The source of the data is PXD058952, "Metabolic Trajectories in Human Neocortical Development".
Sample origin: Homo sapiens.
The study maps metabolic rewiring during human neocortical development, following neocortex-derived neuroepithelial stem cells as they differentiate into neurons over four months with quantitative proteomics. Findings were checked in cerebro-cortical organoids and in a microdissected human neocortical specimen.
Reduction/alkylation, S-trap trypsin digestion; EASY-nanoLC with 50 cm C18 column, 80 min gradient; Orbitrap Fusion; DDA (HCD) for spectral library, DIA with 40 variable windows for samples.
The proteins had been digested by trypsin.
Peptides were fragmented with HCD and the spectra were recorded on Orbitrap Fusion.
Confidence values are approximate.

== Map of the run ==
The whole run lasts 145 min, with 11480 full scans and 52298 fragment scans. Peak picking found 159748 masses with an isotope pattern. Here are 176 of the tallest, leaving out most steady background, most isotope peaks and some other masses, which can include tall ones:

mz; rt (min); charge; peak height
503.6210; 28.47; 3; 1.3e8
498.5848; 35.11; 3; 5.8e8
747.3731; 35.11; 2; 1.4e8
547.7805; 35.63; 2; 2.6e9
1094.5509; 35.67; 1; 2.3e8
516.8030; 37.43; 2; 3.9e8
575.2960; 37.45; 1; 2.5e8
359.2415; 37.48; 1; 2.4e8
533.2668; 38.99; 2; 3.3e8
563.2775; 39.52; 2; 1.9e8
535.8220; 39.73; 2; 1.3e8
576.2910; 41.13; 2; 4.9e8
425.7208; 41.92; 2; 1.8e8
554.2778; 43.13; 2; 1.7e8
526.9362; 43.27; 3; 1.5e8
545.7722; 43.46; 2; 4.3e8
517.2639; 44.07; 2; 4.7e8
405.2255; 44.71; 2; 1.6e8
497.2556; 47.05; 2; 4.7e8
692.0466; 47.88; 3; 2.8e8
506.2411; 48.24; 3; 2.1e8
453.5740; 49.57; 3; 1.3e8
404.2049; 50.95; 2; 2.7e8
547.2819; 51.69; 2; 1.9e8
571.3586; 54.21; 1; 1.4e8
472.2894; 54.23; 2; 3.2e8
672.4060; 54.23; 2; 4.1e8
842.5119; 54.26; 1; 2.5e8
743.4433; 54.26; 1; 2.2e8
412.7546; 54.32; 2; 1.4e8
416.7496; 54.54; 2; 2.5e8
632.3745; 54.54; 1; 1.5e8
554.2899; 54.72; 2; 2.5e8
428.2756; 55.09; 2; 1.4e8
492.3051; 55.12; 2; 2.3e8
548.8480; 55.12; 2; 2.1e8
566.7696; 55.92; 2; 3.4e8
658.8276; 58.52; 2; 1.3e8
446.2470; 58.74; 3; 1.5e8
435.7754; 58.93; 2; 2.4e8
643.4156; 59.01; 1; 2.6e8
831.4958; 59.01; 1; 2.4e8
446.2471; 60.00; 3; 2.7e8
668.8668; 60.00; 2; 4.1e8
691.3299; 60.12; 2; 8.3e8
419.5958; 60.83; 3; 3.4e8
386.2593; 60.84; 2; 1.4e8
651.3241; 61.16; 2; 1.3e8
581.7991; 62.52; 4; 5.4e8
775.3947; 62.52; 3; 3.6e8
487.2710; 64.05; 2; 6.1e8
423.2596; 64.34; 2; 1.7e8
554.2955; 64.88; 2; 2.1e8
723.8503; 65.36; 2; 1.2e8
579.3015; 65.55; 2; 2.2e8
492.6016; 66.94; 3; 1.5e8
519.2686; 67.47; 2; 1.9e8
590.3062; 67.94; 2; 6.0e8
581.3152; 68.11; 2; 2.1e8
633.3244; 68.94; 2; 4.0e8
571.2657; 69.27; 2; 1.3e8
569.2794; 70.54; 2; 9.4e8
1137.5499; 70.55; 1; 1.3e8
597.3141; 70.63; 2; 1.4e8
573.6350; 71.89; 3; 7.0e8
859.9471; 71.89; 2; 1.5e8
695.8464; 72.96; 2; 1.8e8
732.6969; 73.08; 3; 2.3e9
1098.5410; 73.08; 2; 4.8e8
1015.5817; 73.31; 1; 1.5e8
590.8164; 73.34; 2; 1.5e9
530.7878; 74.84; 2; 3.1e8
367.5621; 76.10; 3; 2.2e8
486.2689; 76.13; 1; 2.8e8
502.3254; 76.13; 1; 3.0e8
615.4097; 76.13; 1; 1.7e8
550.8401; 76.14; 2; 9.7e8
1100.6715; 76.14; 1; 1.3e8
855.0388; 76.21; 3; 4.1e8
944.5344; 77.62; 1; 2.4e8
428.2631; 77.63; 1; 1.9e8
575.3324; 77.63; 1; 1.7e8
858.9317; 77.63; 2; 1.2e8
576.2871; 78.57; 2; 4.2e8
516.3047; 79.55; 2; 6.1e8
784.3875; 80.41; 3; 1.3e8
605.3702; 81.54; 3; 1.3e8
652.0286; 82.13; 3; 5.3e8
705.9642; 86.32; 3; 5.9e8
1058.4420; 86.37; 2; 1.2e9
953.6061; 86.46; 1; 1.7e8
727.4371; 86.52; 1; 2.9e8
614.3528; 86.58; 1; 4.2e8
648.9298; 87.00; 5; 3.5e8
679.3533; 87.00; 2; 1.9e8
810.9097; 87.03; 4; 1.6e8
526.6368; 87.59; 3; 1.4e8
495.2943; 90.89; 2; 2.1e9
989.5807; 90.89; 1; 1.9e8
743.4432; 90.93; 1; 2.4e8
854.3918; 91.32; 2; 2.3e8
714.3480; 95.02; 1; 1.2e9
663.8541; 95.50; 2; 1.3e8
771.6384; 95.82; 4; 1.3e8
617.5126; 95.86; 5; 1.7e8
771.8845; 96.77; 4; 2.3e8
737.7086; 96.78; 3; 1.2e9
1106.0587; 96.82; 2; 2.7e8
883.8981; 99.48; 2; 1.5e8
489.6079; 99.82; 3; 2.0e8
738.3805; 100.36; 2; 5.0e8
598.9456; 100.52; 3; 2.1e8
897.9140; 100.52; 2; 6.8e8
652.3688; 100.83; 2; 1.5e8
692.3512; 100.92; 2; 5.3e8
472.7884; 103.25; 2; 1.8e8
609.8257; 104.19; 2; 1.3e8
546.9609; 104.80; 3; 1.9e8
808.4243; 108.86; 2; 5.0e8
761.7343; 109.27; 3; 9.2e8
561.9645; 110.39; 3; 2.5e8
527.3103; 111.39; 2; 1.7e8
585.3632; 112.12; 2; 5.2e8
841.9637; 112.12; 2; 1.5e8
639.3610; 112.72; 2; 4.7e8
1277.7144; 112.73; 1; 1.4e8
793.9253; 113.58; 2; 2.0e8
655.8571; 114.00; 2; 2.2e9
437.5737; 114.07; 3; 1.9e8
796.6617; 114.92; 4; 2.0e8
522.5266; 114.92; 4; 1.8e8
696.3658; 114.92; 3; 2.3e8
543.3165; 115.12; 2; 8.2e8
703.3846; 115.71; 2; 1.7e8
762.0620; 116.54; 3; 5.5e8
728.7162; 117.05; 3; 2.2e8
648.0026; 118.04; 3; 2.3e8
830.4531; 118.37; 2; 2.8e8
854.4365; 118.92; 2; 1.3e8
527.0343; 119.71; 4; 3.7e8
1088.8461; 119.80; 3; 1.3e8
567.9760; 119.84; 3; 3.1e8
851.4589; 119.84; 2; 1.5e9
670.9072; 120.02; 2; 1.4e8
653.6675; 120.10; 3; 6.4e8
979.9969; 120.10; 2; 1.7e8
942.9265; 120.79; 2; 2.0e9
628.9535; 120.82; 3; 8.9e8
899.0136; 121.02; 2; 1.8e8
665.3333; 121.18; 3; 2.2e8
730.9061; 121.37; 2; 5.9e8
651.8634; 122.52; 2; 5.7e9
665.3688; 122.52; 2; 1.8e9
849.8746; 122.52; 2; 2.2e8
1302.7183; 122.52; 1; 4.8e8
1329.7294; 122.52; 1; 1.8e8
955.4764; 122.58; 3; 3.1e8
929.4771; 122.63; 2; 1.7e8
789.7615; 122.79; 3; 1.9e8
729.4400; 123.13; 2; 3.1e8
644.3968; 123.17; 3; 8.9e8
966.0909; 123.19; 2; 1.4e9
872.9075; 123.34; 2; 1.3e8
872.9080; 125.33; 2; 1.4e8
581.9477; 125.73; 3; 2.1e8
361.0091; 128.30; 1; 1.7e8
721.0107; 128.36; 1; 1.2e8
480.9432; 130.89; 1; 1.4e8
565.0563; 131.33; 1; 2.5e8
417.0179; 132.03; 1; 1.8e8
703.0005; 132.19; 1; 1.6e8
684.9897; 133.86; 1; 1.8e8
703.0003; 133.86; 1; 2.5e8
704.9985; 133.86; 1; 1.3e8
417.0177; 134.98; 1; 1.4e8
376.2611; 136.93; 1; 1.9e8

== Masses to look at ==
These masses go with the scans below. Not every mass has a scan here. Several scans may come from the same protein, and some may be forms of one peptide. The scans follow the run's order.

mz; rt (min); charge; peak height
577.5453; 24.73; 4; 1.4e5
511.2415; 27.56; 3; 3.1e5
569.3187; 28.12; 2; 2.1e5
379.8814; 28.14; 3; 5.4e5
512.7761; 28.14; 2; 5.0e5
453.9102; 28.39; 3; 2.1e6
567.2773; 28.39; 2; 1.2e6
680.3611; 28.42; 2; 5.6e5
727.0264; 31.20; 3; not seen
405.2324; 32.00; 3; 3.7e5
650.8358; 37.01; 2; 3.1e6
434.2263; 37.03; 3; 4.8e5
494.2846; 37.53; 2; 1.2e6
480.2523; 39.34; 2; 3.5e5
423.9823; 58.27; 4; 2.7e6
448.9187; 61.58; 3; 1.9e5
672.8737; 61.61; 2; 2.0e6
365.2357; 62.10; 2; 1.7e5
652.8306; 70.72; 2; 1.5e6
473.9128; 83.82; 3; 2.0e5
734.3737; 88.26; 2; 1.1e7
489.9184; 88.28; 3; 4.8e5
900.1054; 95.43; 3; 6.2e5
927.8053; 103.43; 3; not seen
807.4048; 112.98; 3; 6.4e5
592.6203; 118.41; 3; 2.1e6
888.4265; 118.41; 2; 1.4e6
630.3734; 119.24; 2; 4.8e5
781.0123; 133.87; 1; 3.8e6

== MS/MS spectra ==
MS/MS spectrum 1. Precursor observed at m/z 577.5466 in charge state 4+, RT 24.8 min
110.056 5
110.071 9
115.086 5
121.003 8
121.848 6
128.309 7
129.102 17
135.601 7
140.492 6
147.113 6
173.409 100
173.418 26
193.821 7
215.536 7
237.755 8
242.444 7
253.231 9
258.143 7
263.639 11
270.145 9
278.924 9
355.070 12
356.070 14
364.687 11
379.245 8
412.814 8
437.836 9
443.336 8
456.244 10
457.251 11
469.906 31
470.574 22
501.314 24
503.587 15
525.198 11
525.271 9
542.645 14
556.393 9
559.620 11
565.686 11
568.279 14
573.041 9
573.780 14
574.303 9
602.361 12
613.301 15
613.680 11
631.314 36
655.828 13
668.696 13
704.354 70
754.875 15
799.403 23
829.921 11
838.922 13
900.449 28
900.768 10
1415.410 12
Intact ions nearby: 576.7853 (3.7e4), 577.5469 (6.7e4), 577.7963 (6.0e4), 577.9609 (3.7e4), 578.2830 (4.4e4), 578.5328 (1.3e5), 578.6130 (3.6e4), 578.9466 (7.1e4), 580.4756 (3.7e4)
Plausible peptides:
1. RSNVSSPATPTASSSSSTTPTRK - 0.90
What each peak is:
- y1, 147.113
- y4, 501.314
- y5, 602.361
- y13^2, 655.828
- y14^2, 704.354
- y14^3, 469.906
- y15^2, 754.875
- y15^3, 503.587
- y17^2, 838.922
- y17^3, 559.620
- b4, 457.251
- b6, 631.314
- b7^2, 364.687
- b8, 799.403
- b9, 900.449
- y1-H2O, 129.102
- y17-H2O^2, 829.921
- b5-H2O^2, 263.639
- b6-H2O, 613.301
- prec-H2O^4, 573.041
- internal PAT, 270.145

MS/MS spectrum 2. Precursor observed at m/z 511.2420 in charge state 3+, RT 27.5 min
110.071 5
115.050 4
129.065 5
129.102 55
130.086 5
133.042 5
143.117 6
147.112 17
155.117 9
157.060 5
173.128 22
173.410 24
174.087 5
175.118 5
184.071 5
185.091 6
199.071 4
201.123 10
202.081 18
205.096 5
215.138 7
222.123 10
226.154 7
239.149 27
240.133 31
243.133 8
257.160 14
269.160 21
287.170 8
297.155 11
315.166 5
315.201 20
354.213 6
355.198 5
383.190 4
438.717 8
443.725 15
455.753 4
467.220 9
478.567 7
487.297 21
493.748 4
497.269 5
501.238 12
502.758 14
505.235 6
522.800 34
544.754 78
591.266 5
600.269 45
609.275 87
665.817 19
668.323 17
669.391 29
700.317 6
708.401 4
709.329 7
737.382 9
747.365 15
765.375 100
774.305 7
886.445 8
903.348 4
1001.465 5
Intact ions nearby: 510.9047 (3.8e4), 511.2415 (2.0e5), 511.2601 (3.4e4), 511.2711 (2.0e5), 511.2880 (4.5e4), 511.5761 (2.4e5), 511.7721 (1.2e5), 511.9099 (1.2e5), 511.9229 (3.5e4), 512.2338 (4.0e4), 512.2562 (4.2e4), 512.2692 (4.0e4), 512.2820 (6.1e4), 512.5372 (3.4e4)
Plausible peptides:
1. GGSLESDGC(+57.02)PKEPAK - 0.99
What each peak is:
- y1, 147.112
- y3, 315.201
- y6, 669.391
- y8, 886.445
- y8^2, 443.725
- y9, 1001.465
- y9^2, 501.238
- y10^2, 544.754
- y11^2, 609.275
- y12^2, 665.817
- y13^2, 709.329
- b2, 115.050
- b3, 202.081
- b4, 315.166
- y1-H2O, 129.102
- y1-NH3, 130.086
- y2-NH3, 201.123
- y11-H2O^2, 600.269
- b3-H2O, 184.071
- b4-H2O, 297.155
- a3, 174.087
- a4, 287.170
- prec-H2O^3, 505.235
- internal LE-CO, 215.138
- internal PK, 226.154
- internal LE, 243.133
- internal PKE, 355.198
- imm. C(cam), 133.042

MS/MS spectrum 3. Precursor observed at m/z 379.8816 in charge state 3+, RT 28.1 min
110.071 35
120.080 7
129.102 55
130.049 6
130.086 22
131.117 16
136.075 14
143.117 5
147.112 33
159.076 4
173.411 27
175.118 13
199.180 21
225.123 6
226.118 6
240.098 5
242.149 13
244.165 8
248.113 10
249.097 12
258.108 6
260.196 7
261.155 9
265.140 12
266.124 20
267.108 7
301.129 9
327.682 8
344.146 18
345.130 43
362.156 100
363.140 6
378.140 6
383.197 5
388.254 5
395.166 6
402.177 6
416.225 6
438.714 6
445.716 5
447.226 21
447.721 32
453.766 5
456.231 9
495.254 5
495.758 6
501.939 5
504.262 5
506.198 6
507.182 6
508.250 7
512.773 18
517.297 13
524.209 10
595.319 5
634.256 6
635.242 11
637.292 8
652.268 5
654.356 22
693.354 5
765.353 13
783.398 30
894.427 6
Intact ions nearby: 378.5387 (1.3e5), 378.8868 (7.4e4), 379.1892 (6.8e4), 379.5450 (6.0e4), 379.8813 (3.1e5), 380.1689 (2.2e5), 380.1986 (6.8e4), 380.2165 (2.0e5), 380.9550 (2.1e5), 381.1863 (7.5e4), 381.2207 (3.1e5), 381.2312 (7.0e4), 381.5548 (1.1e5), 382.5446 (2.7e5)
Plausible peptides:
1. ILQEHEQIK - 0.99
What each peak is:
- y1, 147.112
- y2, 260.196
- y3, 388.254
- y4, 517.297
- y5, 654.356
- y5^2, 327.682
- y6, 783.398
- y7^2, 456.231
- y8^2, 512.773
- y1-H2O, 129.102
- y1-NH3, 130.086
- y6-H2O^2, 383.197
- y7-NH3, 894.427
- y7-H2O^2, 447.226
- y7-NH3^2, 447.721
- y8-NH3^2, 504.262
- a2, 199.180
- internal QEH, 395.166
- internal LQEH, 508.250
- internal QEHE, 524.209
- imm. H, 110.071

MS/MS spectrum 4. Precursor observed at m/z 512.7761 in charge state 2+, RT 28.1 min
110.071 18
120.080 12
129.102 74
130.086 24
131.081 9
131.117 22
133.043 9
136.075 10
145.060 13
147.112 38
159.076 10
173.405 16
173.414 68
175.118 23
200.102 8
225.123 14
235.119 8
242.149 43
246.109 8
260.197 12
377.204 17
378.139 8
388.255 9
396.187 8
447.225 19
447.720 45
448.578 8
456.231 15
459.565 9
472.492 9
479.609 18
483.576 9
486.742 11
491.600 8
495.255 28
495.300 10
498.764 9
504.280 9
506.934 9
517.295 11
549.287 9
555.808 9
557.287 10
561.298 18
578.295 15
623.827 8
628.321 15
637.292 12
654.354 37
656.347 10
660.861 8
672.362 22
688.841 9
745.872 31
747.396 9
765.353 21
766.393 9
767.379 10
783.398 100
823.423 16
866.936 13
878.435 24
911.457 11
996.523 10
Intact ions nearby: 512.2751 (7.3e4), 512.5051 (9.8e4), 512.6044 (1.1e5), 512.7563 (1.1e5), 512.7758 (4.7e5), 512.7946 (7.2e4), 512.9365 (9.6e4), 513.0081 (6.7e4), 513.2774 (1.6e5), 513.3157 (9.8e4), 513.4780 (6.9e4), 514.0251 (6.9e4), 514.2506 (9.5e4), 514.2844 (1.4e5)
Relative to scan 3, this peptide measures about 113.09 Da lighter. The two peak together, so the shorter may have broken off the longer in the ion source. Shared peaks include scan 3's y1, y2, y3, y4, y5, y6 and y7^2.
Plausible peptides:
1. LQEHEQIK - 0.99
What each peak is:
- y1, 147.112
- y2, 260.197
- y3, 388.255
- y4, 517.295
- y5, 654.354
- y6, 783.398
- y7, 911.457
- y7^2, 456.231
- b2, 242.149
- b5, 637.292
- b6, 765.353
- b7, 878.435
- y1-H2O, 129.102
- y1-NH3, 130.086
- y7-H2O^2, 447.225
- y7-NH3^2, 447.720
- b2-NH3, 225.123
- imm. H, 110.071

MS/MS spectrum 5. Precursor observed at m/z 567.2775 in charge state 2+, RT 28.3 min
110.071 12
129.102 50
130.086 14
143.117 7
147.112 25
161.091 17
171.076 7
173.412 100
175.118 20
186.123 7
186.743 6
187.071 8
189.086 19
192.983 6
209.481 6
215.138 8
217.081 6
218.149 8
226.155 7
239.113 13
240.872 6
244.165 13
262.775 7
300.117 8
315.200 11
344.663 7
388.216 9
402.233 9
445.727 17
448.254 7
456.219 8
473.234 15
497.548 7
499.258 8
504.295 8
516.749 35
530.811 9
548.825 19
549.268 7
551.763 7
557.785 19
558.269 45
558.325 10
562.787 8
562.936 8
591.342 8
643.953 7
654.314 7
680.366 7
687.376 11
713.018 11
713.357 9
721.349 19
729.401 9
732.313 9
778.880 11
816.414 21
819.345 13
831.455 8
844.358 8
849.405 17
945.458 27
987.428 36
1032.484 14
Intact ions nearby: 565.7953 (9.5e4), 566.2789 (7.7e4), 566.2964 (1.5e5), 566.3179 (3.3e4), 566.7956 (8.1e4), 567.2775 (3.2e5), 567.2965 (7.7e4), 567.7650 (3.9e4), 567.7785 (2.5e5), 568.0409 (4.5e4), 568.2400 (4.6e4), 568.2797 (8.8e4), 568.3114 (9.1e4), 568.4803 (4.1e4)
Plausible peptides:
1. TSEEERSPAK - 0.99
What each peak is:
- y1, 147.112
- y2, 218.149
- y3, 315.200
- y4, 402.233
- y6, 687.376
- y7, 816.414
- y8, 945.458
- y8^2, 473.234
- y9, 1032.484
- y9^2, 516.749
- b2, 189.086
- b6, 732.313
- b7, 819.345
- b9, 987.428
- y1-H2O, 129.102
- y1-NH3, 130.086
- b2-H2O, 171.076
- b3-H2O, 300.117
- a2, 161.091
- prec-H2O^2, 558.269

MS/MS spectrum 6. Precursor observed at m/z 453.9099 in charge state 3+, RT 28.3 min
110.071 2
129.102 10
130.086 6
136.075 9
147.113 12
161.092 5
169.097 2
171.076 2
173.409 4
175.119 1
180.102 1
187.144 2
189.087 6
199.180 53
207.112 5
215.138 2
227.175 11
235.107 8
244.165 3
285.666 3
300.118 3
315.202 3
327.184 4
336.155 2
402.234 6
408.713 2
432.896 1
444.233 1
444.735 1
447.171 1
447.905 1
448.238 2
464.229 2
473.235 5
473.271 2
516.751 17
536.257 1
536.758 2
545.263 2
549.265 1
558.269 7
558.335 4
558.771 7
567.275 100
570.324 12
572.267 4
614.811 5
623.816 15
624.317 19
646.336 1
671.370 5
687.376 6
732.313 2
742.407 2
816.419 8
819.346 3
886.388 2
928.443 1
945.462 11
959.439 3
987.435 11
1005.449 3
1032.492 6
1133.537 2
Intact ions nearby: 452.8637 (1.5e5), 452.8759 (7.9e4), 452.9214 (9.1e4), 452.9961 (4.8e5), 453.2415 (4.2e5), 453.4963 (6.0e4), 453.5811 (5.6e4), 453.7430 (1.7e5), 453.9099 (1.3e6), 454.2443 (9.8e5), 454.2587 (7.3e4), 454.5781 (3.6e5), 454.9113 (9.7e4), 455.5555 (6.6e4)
Against scan 5, the neutral mass is about 226.17 Da heavier. The two peak together, so the shorter may have broken off the longer in the ion source. The peaks in common include that scan's y3, y4, y6, y7, y8, y8^2, y9 and y9^2.
Plausible peptides:
1. LITSEEERSPAK - 0.99
What each peak is:
- y1, 147.113
- y3, 315.202
- y4, 402.234
- y5, 558.335
- y6, 687.376
- y7, 816.419
- y7^2, 408.713
- y8, 945.462
- y8^2, 473.235
- y9, 1032.492
- y9^2, 516.751
- y10, 1133.537
- y10^2, 567.275
- y11^2, 623.816
- b2, 227.175
- y1-H2O, 129.102
- y1-NH3, 130.086
- y8-NH3, 928.443
- y8-H2O^2, 464.229
- y10-H2O^2, 558.269
- y11-H2O^2, 614.811
- a2, 199.180
- prec-H2O^3, 447.905
- internal TS-CO, 161.092
- internal PA, 169.097
- internal TS-H2O, 171.076
- internal IT-CO, 187.144
- internal TS, 189.087
- internal IT, 215.138
- internal TSEE, 447.171
- y10-H2O^2 M+1, 558.771
- y11^2 M+1, 624.317

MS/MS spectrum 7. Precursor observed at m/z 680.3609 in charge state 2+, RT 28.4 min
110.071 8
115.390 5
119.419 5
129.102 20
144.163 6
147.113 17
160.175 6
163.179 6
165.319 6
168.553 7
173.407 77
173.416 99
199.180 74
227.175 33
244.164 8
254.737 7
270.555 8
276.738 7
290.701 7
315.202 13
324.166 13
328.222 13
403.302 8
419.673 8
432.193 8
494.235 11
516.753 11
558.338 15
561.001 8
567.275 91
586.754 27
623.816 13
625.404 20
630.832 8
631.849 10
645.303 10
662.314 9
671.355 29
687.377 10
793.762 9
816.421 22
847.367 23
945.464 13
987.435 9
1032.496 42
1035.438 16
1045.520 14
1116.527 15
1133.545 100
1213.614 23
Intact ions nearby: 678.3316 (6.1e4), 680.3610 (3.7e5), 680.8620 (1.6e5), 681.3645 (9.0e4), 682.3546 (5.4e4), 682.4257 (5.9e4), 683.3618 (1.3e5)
Same neutral mass as scan 6, at another charge and at about the same time. The peaks in common include scan 6's y6, y7, y8, y9, y9^2, y10, y10^2 and y11^2.
Plausible peptides:
1. LITSEEERSPAK - 0.99
What each peak is:
- y1, 147.113
- y3, 315.202
- y5, 558.338
- y6, 687.377
- y7, 816.421
- y8, 945.464
- y9, 1032.496
- y9^2, 516.753
- y10, 1133.545
- y10^2, 567.275
- y11^2, 623.816
- b2, 227.175
- b3, 328.222
- b9, 1045.520
- b11, 1213.614
- y1-H2O, 129.102
- y10-NH3, 1116.527
- a2, 199.180
- prec-H2O^2, 671.355

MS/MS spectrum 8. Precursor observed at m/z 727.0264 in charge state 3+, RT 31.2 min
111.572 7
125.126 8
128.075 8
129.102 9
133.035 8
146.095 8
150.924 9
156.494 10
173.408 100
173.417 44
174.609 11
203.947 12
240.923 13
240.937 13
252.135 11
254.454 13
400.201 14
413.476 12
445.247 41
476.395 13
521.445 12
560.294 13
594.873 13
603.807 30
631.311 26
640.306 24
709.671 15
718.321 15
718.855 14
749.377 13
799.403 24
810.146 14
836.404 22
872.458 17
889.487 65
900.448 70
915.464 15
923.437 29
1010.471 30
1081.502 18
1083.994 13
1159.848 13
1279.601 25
Relative to scan 1, this peptide measures about 128.10 Da lighter. Shared peaks include scan 1's b6, b8 and b9. Shifted by that mass, divided by the ion's charge: that scan's y14^2 to 640.306 (y13^2 here).
Plausible peptides:
1. RSNVSSPATPTASSSSSTTPTR - 0.90
What each peak is:
- y7, 749.377
- y8, 836.404
- y9, 923.437
- y10, 1010.471
- y11, 1081.502
- y13, 1279.601
- y13^2, 640.306
- b6, 631.311
- b8, 799.403
- b8^2, 400.201
- b9, 900.448
- a9, 872.458

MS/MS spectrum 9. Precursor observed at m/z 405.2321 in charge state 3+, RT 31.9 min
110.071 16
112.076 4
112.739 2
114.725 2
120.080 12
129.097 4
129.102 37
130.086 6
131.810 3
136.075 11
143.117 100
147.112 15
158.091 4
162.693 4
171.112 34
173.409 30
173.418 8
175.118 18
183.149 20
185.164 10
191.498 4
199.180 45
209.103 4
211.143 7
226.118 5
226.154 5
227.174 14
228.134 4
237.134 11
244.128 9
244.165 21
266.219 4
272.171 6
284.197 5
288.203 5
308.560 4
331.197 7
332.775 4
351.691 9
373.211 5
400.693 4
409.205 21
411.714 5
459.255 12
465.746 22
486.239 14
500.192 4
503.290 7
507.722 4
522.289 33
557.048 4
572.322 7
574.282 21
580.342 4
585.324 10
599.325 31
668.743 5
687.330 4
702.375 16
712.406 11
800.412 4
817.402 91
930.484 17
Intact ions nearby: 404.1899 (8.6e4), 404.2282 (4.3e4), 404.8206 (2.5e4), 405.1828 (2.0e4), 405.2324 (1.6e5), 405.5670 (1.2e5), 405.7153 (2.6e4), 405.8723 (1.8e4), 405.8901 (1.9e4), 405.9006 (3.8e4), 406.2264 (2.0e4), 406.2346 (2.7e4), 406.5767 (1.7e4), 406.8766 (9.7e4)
Plausible peptides:
1. AVLIDKDQSPK - 0.99
What each peak is:
- y1, 147.112
- y2, 244.165
- y3, 331.197
- y4, 459.255
- y5, 574.282
- y6, 702.375
- y6^2, 351.691
- y7, 817.402
- y7^2, 409.205
- y8, 930.484
- y8^2, 465.746
- y9^2, 522.289
- b2, 171.112
- b3, 284.197
- y1-H2O, 129.102
- y1-NH3, 130.086
- y2-H2O, 226.154
- y7-NH3^2, 400.693
- a2, 143.117
- internal LI-CO, 199.180
- internal LI, 227.174
- internal DK, 244.128

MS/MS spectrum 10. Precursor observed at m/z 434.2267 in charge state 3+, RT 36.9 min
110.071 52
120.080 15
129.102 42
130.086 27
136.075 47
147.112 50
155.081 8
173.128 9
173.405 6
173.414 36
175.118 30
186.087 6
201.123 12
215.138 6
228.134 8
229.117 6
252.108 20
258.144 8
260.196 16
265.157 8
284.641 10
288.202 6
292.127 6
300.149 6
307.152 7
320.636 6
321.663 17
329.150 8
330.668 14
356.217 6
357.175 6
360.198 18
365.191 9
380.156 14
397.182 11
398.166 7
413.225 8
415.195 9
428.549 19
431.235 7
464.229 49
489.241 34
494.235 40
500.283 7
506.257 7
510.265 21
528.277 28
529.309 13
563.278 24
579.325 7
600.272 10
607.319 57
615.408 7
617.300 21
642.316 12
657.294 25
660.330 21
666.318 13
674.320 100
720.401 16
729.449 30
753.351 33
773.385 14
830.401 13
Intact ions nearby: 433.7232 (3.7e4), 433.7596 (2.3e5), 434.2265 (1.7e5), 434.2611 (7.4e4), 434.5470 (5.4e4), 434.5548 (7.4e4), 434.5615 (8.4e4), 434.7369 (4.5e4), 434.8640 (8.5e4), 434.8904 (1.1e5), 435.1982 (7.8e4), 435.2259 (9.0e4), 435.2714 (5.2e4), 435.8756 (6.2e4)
Plausible peptides:
1. QAASGLVGQENAR - 0.99
What each peak is:
- y1, 175.118
- y3, 360.198
- y4, 489.241
- y5, 617.300
- y6, 674.320
- y7, 773.385
- b5, 415.195
- b6, 528.277
- y5-NH3, 600.272
- y5-H2O^2, 300.149
- y6-NH3, 657.294
- y6-NH3^2, 329.150
- b5-H2O, 397.182
- b5-NH3, 398.166
- b6-H2O, 510.265
- a6, 500.283
- prec-NH3^3, 428.549
- internal SGL, 258.144

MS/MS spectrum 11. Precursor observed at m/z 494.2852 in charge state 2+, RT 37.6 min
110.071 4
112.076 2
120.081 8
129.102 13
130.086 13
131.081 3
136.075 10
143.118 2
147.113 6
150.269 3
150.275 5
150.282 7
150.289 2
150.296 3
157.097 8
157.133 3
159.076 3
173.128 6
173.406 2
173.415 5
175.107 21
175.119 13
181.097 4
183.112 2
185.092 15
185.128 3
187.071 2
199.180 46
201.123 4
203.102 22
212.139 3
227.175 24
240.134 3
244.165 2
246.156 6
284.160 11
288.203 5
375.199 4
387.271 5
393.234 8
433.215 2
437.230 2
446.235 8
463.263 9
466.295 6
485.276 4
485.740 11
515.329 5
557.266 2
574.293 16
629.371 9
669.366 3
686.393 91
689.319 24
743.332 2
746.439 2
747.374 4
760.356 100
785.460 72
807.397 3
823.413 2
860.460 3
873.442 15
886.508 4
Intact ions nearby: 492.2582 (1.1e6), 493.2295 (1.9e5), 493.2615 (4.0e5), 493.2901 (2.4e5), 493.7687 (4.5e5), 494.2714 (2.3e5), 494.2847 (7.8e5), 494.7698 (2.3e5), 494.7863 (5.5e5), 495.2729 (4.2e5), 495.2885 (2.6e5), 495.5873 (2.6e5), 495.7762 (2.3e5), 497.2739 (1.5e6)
Plausible peptides:
1. TTVGNQVIR - 0.99
What each peak is:
- y1, 175.119
- y2, 288.203
- y3, 387.271
- y4, 515.329
- y5, 629.371
- y6, 686.393
- y7, 785.460
- y7^2, 393.234
- y8, 886.508
- b2, 203.102
- y6-NH3, 669.366
- b2-H2O, 185.092
- b3-H2O, 284.160
- a2, 175.107
- prec-H2O^2, 485.276
- internal VG-CO, 129.102
- internal VG, 157.097
- internal TV-CO, 173.128
- internal TV-H2O, 183.112
- internal TV, 201.123
Another precursor seems to contribute: LLADQAEAR, 2+, precursor 493.77. Ions: b2 227.175, y2 246.156, y3 375.199, y4 446.235, y5 574.293, y6 689.319, y7 760.356, y8 873.442

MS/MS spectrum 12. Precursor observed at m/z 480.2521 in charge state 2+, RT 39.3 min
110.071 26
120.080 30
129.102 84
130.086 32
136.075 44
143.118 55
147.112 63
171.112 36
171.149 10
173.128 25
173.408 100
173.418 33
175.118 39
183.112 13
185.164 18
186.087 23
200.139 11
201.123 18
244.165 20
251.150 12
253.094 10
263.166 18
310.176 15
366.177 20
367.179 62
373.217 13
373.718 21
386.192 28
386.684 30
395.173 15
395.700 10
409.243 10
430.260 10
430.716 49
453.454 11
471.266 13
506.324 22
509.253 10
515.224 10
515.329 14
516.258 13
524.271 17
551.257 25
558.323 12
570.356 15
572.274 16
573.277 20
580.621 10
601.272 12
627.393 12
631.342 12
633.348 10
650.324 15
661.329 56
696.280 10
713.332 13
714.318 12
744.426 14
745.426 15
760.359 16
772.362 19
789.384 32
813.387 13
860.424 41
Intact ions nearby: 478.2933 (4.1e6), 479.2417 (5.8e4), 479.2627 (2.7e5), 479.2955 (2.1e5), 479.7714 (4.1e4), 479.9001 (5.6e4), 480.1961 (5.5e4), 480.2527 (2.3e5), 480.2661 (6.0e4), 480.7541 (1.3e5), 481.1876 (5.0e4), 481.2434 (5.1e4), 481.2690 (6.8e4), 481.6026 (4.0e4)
Plausible peptides:
1. VAQHDVYK - 0.99
What each peak is:
- y1, 147.112
- y2, 310.176
- y3, 409.243
- y4, 524.271
- y5, 661.329
- y6, 789.384
- y7, 860.424
- y7^2, 430.716
- b2, 171.112
- b5, 551.257
- b6, 650.324
- b7, 813.387
- y1-H2O, 129.102
- y1-NH3, 130.086
- y6-NH3, 772.362
- y6-H2O^2, 386.192
- y6-NH3^2, 386.684
- a2, 143.118
- internal HD, 253.094
- internal HDVY, 515.224
- imm. H, 110.071
- imm. Y, 136.075

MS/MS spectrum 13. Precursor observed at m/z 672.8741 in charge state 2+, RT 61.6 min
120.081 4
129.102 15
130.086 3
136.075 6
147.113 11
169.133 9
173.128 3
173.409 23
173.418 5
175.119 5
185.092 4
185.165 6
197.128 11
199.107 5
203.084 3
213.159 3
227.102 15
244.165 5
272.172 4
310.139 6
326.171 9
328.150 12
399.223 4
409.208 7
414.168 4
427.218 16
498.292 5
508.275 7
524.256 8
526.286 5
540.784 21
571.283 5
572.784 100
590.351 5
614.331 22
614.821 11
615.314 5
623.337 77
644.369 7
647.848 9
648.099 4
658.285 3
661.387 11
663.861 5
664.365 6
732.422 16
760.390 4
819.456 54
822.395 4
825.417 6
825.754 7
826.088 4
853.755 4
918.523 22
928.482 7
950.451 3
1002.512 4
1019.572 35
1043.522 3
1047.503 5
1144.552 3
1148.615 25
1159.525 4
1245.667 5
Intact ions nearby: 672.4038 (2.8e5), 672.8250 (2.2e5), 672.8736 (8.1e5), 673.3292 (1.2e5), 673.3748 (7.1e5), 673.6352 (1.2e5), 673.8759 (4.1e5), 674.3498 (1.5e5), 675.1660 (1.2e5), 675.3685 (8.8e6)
Plausible peptides:
1. VPETVSAATQTIK - 0.99
What each peak is:
- y1, 147.113
- y5, 590.351
- y6, 661.387
- y7, 732.422
- y8, 819.456
- y9, 918.523
- y10, 1019.572
- y11, 1148.615
- y12, 1245.667
- y12^2, 623.337
- b2, 197.128
- b3, 326.171
- b4, 427.218
- b5, 526.286
- y1-H2O, 129.102
- y1-NH3, 130.086
- y12-H2O^2, 614.331
- y12-NH3^2, 614.821
- b4-H2O, 409.208
- b5-H2O, 508.275
- a2, 169.133
- a4, 399.223
- a5, 498.292
- prec-H2O^2, 663.861
- internal PE-CO, 199.107
- internal PE, 227.102
- internal PET-H2O, 310.139
- internal PET, 328.150
- prec-H2O^2 M+1, 664.365

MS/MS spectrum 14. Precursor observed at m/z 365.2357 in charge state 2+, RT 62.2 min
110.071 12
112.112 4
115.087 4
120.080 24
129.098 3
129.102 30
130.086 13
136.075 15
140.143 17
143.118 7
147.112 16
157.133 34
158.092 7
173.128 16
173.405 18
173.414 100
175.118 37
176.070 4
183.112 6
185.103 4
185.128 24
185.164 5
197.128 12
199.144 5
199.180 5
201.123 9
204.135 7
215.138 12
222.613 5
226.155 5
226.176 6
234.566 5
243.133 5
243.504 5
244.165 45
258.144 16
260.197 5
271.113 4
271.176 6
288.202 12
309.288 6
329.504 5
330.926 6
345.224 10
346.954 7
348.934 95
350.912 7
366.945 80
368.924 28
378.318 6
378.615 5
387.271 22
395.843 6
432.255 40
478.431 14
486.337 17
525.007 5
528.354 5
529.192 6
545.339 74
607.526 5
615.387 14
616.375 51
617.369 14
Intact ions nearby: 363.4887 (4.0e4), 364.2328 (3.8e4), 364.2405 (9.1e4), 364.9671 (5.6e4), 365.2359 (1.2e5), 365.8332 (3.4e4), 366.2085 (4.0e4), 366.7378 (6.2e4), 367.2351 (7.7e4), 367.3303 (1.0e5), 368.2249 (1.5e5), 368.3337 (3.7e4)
Plausible peptides:
1. LALSGLR - 0.50
2. LAISGLR - 0.50
What each peak is (top candidate):
- y1, 175.118
- y2, 288.202
- y3, 345.224
- y4, 432.255
- y5, 545.339
- y6, 616.375
- b2, 185.128
- y1-NH3, 158.092
- y2-NH3, 271.176
- a2, 157.133
- internal LSG, 258.144

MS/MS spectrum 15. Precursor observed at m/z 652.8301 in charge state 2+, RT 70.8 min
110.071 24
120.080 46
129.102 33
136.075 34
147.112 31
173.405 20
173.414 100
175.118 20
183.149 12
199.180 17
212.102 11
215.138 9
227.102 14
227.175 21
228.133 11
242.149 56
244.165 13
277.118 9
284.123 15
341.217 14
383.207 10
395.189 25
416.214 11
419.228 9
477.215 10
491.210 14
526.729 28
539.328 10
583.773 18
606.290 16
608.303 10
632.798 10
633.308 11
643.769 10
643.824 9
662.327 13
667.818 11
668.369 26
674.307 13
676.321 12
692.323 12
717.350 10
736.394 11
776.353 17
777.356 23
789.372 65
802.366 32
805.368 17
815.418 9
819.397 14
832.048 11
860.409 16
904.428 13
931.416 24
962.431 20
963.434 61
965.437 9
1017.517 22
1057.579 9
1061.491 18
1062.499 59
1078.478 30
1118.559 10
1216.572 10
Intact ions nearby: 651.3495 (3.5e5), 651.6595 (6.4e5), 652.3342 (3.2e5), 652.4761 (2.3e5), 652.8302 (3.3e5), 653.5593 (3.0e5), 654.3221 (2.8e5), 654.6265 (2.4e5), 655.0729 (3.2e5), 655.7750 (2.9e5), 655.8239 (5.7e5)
Plausible peptides:
1. LLFEGAGSNPGDK - 0.90
What each peak is:
- y1, 147.112
- y4, 416.214
- y7, 674.307
- y9, 802.366
- y10, 931.416
- y11, 1078.478
- b2, 227.175
- y1-H2O, 129.102
- a2, 199.180
- prec-H2O^2, 643.824
- imm. F, 120.080

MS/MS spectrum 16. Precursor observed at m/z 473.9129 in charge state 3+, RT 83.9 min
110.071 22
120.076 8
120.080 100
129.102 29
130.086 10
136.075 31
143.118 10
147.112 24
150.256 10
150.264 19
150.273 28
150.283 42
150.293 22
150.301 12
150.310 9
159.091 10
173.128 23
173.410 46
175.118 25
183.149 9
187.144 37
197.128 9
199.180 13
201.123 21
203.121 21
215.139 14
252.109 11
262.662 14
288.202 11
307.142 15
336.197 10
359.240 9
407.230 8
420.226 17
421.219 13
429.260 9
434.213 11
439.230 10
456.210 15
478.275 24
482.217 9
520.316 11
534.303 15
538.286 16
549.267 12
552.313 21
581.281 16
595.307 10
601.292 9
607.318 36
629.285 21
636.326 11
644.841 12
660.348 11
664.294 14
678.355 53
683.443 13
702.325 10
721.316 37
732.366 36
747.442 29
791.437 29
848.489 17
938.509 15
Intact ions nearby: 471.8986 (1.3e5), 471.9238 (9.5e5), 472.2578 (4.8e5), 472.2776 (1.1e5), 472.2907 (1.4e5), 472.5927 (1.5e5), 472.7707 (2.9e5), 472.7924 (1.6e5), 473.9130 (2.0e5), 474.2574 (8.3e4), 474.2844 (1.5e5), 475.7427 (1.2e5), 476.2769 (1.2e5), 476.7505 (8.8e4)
Plausible peptides:
1. MVNHFIAEFK(+27.99)R - 0.90
What each peak is:
- y1, 175.118
- y3, 478.275
- y4, 607.318
- y5, 678.355
- y6, 791.437
- y7, 938.509
- y8^2, 538.286
- y9^2, 595.307
- y10^2, 644.841
- b4, 482.217
- b5, 629.285
- y5-H2O, 660.348
- y10-NH3^2, 636.326
- a2, 203.121
- a5, 601.292
- imm. H, 110.071
- imm. F, 120.080

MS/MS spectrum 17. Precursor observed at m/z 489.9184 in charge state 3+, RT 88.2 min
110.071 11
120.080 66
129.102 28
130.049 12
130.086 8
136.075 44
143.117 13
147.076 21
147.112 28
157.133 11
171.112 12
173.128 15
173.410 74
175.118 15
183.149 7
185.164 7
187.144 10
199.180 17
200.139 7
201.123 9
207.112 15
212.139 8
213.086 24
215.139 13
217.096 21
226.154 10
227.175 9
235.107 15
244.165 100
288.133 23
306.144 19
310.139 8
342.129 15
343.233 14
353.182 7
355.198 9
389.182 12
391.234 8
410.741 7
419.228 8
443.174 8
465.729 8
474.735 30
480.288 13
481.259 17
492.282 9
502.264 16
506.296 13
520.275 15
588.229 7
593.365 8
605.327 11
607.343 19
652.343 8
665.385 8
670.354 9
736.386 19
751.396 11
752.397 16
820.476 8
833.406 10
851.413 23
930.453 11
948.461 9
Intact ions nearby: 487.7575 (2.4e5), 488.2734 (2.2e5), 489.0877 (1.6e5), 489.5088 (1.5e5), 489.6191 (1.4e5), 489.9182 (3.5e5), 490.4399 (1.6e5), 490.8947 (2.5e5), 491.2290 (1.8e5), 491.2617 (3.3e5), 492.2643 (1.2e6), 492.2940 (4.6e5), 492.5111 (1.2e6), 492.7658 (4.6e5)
Plausible peptides:
1. FSALTPDETYVPK - 0.99
What each peak is:
- y1, 147.112
- y2, 244.165
- y3, 343.233
- y4, 506.296
- y5, 607.343
- y6, 736.386
- y7, 851.413
- y8, 948.461
- y8^2, 474.735
- b2, 235.107
- b3, 306.144
- b4, 419.228
- b5, 520.275
- y1-H2O, 129.102
- y1-NH3, 130.086
- y2-H2O, 226.154
- y7-H2O, 833.406
- y8-H2O, 930.453
- y8-H2O^2, 465.729
- b2-H2O, 217.096
- b3-H2O, 288.133
- b5-H2O, 502.264
- a2, 207.112
- a4, 391.234
- a5, 492.282
- internal LT-CO, 187.144
- internal PD, 213.086
- internal LT, 215.139
- internal PDE, 342.129
- internal TPDE, 443.174
- imm. F, 120.080
- imm. Y, 136.075

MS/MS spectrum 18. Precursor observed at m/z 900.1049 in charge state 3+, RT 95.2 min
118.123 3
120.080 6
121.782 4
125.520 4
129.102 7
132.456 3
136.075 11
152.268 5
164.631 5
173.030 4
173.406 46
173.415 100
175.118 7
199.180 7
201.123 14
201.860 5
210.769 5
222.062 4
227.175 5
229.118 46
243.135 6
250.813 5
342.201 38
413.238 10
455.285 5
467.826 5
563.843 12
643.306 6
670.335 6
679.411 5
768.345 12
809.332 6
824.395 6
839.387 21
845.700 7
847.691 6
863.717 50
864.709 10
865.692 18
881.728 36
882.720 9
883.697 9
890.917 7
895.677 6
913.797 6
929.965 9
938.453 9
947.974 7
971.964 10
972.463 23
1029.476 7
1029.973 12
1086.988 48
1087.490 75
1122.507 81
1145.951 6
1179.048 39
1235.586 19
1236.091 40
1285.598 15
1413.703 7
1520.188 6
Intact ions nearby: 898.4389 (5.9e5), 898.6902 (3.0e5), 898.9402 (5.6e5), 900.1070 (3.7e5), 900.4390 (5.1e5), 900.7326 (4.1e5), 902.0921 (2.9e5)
Plausible peptides:
1. VEIIANDQGN(+0.98)RTTPSYVAFTDTER - 0.45
2. VEIIAN(+0.98)DQGNRTTPSYVAFTDTER - 0.35
3. VEIIANDQ(+0.98)GNRTTPSYVAFTDTER - 0.05
4. anything else - 0.15
What each peak is (top candidate):
- y1, 175.118
- y6, 768.345
- y7, 839.387
- y8, 938.453
- y11, 1285.598
- y11^2, 643.306
- y17^2, 972.463
- y18^2, 1029.973
- y19^2, 1086.988
- y20^2, 1122.507
- y21^2, 1179.048
- y22^2, 1235.586
- b2, 229.118
- b3, 342.201
- b4, 455.285
- b13, 1413.703
- a2, 201.123
- internal II-CO, 199.180
- internal II, 227.175
- internal EI, 243.135
- imm. F, 120.080
- imm. Y, 136.075
- y19^2 M+1, 1087.490
- y22^2 M+1, 1236.091

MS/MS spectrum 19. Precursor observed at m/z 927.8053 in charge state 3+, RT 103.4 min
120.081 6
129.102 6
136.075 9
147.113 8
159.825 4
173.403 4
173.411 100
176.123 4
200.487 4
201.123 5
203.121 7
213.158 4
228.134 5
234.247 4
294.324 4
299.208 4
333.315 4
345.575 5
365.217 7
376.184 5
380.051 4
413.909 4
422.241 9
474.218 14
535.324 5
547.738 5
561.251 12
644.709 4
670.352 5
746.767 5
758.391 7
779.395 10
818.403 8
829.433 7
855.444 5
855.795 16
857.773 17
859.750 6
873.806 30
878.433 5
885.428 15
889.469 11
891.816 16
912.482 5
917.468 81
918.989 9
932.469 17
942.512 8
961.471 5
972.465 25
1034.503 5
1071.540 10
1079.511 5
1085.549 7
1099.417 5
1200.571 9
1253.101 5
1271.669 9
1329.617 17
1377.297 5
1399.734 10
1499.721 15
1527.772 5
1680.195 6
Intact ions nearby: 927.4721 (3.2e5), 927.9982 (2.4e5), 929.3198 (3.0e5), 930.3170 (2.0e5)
Plausible peptides:
1. TTGTRETAVPGPLGIEDISPNLSPDDK picked at isotope +1 - 0.90
What each peak is:
- y1, 147.113
- y4, 474.218
- y5, 561.251
- y8, 885.428
- y9, 972.465
- y10, 1085.549
- y11, 1200.571
- y12, 1329.617
- y14, 1499.721
- y18^2, 932.469
- b8, 818.403
- b9, 917.468
- b11, 1071.540
- y1-H2O, 129.102
- a9, 889.469
- internal PGPL, 365.217
- internal PGPLG, 422.241
- internal PGPLGI, 535.324

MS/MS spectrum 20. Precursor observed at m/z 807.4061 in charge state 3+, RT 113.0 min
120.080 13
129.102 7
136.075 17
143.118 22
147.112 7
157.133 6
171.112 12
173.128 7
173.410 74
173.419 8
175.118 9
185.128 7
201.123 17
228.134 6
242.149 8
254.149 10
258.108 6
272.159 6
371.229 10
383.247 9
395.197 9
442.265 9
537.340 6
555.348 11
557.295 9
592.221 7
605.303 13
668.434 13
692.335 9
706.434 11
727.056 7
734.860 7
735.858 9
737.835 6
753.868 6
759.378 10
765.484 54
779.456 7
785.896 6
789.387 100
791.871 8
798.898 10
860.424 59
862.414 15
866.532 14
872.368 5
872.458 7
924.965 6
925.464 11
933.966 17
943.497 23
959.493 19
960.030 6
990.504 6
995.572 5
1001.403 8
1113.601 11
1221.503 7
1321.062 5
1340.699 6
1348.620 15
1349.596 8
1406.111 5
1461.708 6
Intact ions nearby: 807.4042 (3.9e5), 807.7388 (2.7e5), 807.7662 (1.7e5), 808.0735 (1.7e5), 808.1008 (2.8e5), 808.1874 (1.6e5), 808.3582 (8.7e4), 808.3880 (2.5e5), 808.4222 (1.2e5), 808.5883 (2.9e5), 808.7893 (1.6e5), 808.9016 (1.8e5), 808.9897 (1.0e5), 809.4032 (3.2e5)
Plausible peptides: not identified

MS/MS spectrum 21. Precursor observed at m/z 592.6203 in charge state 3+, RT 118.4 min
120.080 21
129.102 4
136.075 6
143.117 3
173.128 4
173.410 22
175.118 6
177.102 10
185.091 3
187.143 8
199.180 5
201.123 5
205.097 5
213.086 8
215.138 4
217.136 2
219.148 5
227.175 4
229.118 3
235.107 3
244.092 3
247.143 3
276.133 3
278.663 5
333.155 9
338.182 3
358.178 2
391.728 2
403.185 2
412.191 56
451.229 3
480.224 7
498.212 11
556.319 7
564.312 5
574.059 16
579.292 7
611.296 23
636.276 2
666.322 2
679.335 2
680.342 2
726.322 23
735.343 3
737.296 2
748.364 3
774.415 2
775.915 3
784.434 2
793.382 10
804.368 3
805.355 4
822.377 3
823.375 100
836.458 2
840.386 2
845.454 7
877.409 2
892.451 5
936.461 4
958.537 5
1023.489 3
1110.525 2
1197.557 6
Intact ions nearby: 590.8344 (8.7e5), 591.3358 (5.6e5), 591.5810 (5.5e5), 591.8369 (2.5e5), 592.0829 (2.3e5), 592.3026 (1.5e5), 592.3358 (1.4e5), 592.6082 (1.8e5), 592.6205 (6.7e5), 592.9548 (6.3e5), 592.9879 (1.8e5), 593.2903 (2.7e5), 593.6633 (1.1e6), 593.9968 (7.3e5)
Plausible peptides:
1. GFQFVSSSLPDIC(+57.02)YR - 0.99
What each peak is:
- y1, 175.118
- y2, 338.182
- y3, 498.212
- y4, 611.296
- y5, 726.322
- y6, 823.375
- y6^2, 412.191
- y7, 936.461
- y8, 1023.489
- y9, 1110.525
- y10, 1197.557
- b2, 205.097
- b3, 333.155
- b4, 480.224
- b5, 579.292
- b6, 666.322
- b8, 840.386
- y6-H2O^2, 403.185
- b7-H2O, 735.343
- b8-H2O, 822.377
- a2, 177.102
- internal SL-CO, 173.128
- internal PD-CO, 185.091
- internal SL, 201.123
- internal PD, 213.086
- internal FV-CO, 219.148
- internal DI, 229.118
- internal FV, 247.143
- internal FQ, 276.133
- imm. F, 120.080
- imm. Y, 136.075

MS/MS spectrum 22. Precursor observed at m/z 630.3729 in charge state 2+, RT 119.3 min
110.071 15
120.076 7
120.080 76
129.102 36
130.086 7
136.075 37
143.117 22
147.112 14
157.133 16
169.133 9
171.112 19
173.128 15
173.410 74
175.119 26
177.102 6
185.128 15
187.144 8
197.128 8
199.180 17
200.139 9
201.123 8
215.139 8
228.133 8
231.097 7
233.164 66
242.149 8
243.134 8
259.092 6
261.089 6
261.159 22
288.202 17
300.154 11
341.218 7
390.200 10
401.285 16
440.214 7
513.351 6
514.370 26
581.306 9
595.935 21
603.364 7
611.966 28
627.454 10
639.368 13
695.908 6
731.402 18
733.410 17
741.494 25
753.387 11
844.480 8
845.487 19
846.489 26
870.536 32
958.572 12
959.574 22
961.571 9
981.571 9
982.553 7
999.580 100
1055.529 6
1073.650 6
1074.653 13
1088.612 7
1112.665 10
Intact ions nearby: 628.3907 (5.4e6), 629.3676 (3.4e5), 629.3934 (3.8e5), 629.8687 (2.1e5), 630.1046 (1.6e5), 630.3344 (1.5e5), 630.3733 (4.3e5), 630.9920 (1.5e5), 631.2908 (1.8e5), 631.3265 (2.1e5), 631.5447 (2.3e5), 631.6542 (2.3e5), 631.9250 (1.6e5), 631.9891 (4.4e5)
Plausible peptides:
1. FLEENILLLR - 0.99
What each peak is:
- y1, 175.119
- y2, 288.202
- y3, 401.285
- y4, 514.370
- y5, 627.454
- y6, 741.494
- y7, 870.536
- y8, 999.580
- y9, 1112.665
- b2, 261.159
- b3, 390.200
- y8-H2O, 981.571
- y8-NH3, 982.553
- a2, 233.164
- internal NIL, 341.218
- imm. F, 120.080

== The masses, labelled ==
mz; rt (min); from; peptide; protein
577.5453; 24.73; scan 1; RSNVSSPATPTASSSSSTTPTRK; TP53BP1
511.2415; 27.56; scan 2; GGSLESDGC(+57.02)PKEPAK; MECP2
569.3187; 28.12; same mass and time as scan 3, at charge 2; ILQEHEQIK; EIF3A
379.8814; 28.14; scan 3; ILQEHEQIK; EIF3A
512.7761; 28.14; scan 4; LQEHEQIK; EIF3A
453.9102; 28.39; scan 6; LITSEEERSPAK; TP53BP1
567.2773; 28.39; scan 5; TSEEERSPAK; TP53BP1
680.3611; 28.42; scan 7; LITSEEERSPAK; TP53BP1
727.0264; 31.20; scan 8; RSNVSSPATPTASSSSSTTPTR; TP53BP1
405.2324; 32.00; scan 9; AVLIDKDQSPK; HIBCH
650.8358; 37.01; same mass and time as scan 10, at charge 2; QAASGLVGQENAR; RUVBL1
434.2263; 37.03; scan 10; QAASGLVGQENAR; RUVBL1
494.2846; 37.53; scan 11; TTVGNQVIR; a variant or close relative of DNM3
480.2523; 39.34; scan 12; VAQHDVYK; ETFA
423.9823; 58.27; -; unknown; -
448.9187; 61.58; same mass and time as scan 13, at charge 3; VPETVSAATQTIK; TP53BP1
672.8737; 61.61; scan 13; VPETVSAATQTIK; TP53BP1
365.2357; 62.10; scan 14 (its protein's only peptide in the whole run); LALSGLR (I or L uncertain); IGLV1-47 (or a close relative) (rests on one peptide)
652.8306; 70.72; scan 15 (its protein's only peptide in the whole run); LLFEGAGSNPGDK; ATP6V0D1 (rests on one peptide)
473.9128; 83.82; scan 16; MVNHFIAEFK(+27.99)R; HSPA8
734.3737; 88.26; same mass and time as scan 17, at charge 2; FSALTPDETYVPK; ALB of Bos taurus, a contaminant
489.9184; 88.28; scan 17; FSALTPDETYVPK; ALB of Bos taurus, a contaminant
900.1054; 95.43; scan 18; VEIIANDQGN(+0.98)RTTPSYVAFTDTER (site uncertain); HSPA8 (or a close relative)
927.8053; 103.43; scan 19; TTGTRETAVPGPLGIEDISPNLSPDDK picked at isotope +1; TP53BP1
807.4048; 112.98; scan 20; unknown; -
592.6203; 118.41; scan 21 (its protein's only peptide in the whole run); GFQFVSSSLPDIC(+57.02)YR; CNBP (rests on one peptide)
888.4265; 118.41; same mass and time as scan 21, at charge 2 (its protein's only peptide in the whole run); GFQFVSSSLPDIC(+57.02)YR; CNBP (rests on one peptide)
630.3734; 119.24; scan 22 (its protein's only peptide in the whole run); FLEENILLLR; DACT1 (rests on one peptide)
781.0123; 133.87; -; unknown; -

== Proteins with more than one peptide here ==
- Scans 1, 5, 6, 7, 8, 13 and 19: 6 peptides of TP53-binding protein 1 (TP53BP1, Q12888). These scans cover residues 1163-1175, 1408-1434, 1630-1652 and 1670-1681 of its 1972 residues.
- Scans 3 and 4: 2 peptides of Eukaryotic translation initiation factor 3 subunit A (EIF3A, Q14152). These scans cover residues 624-632 of its 1382 residues.
- Scans 16 and 18: 2 peptides of Heat shock cognate 71 kDa protein (HSPA8, P11142). These scans cover residues 26-49 and 237-247 of its 646 residues. 1 of the peptides could also come from a close relative.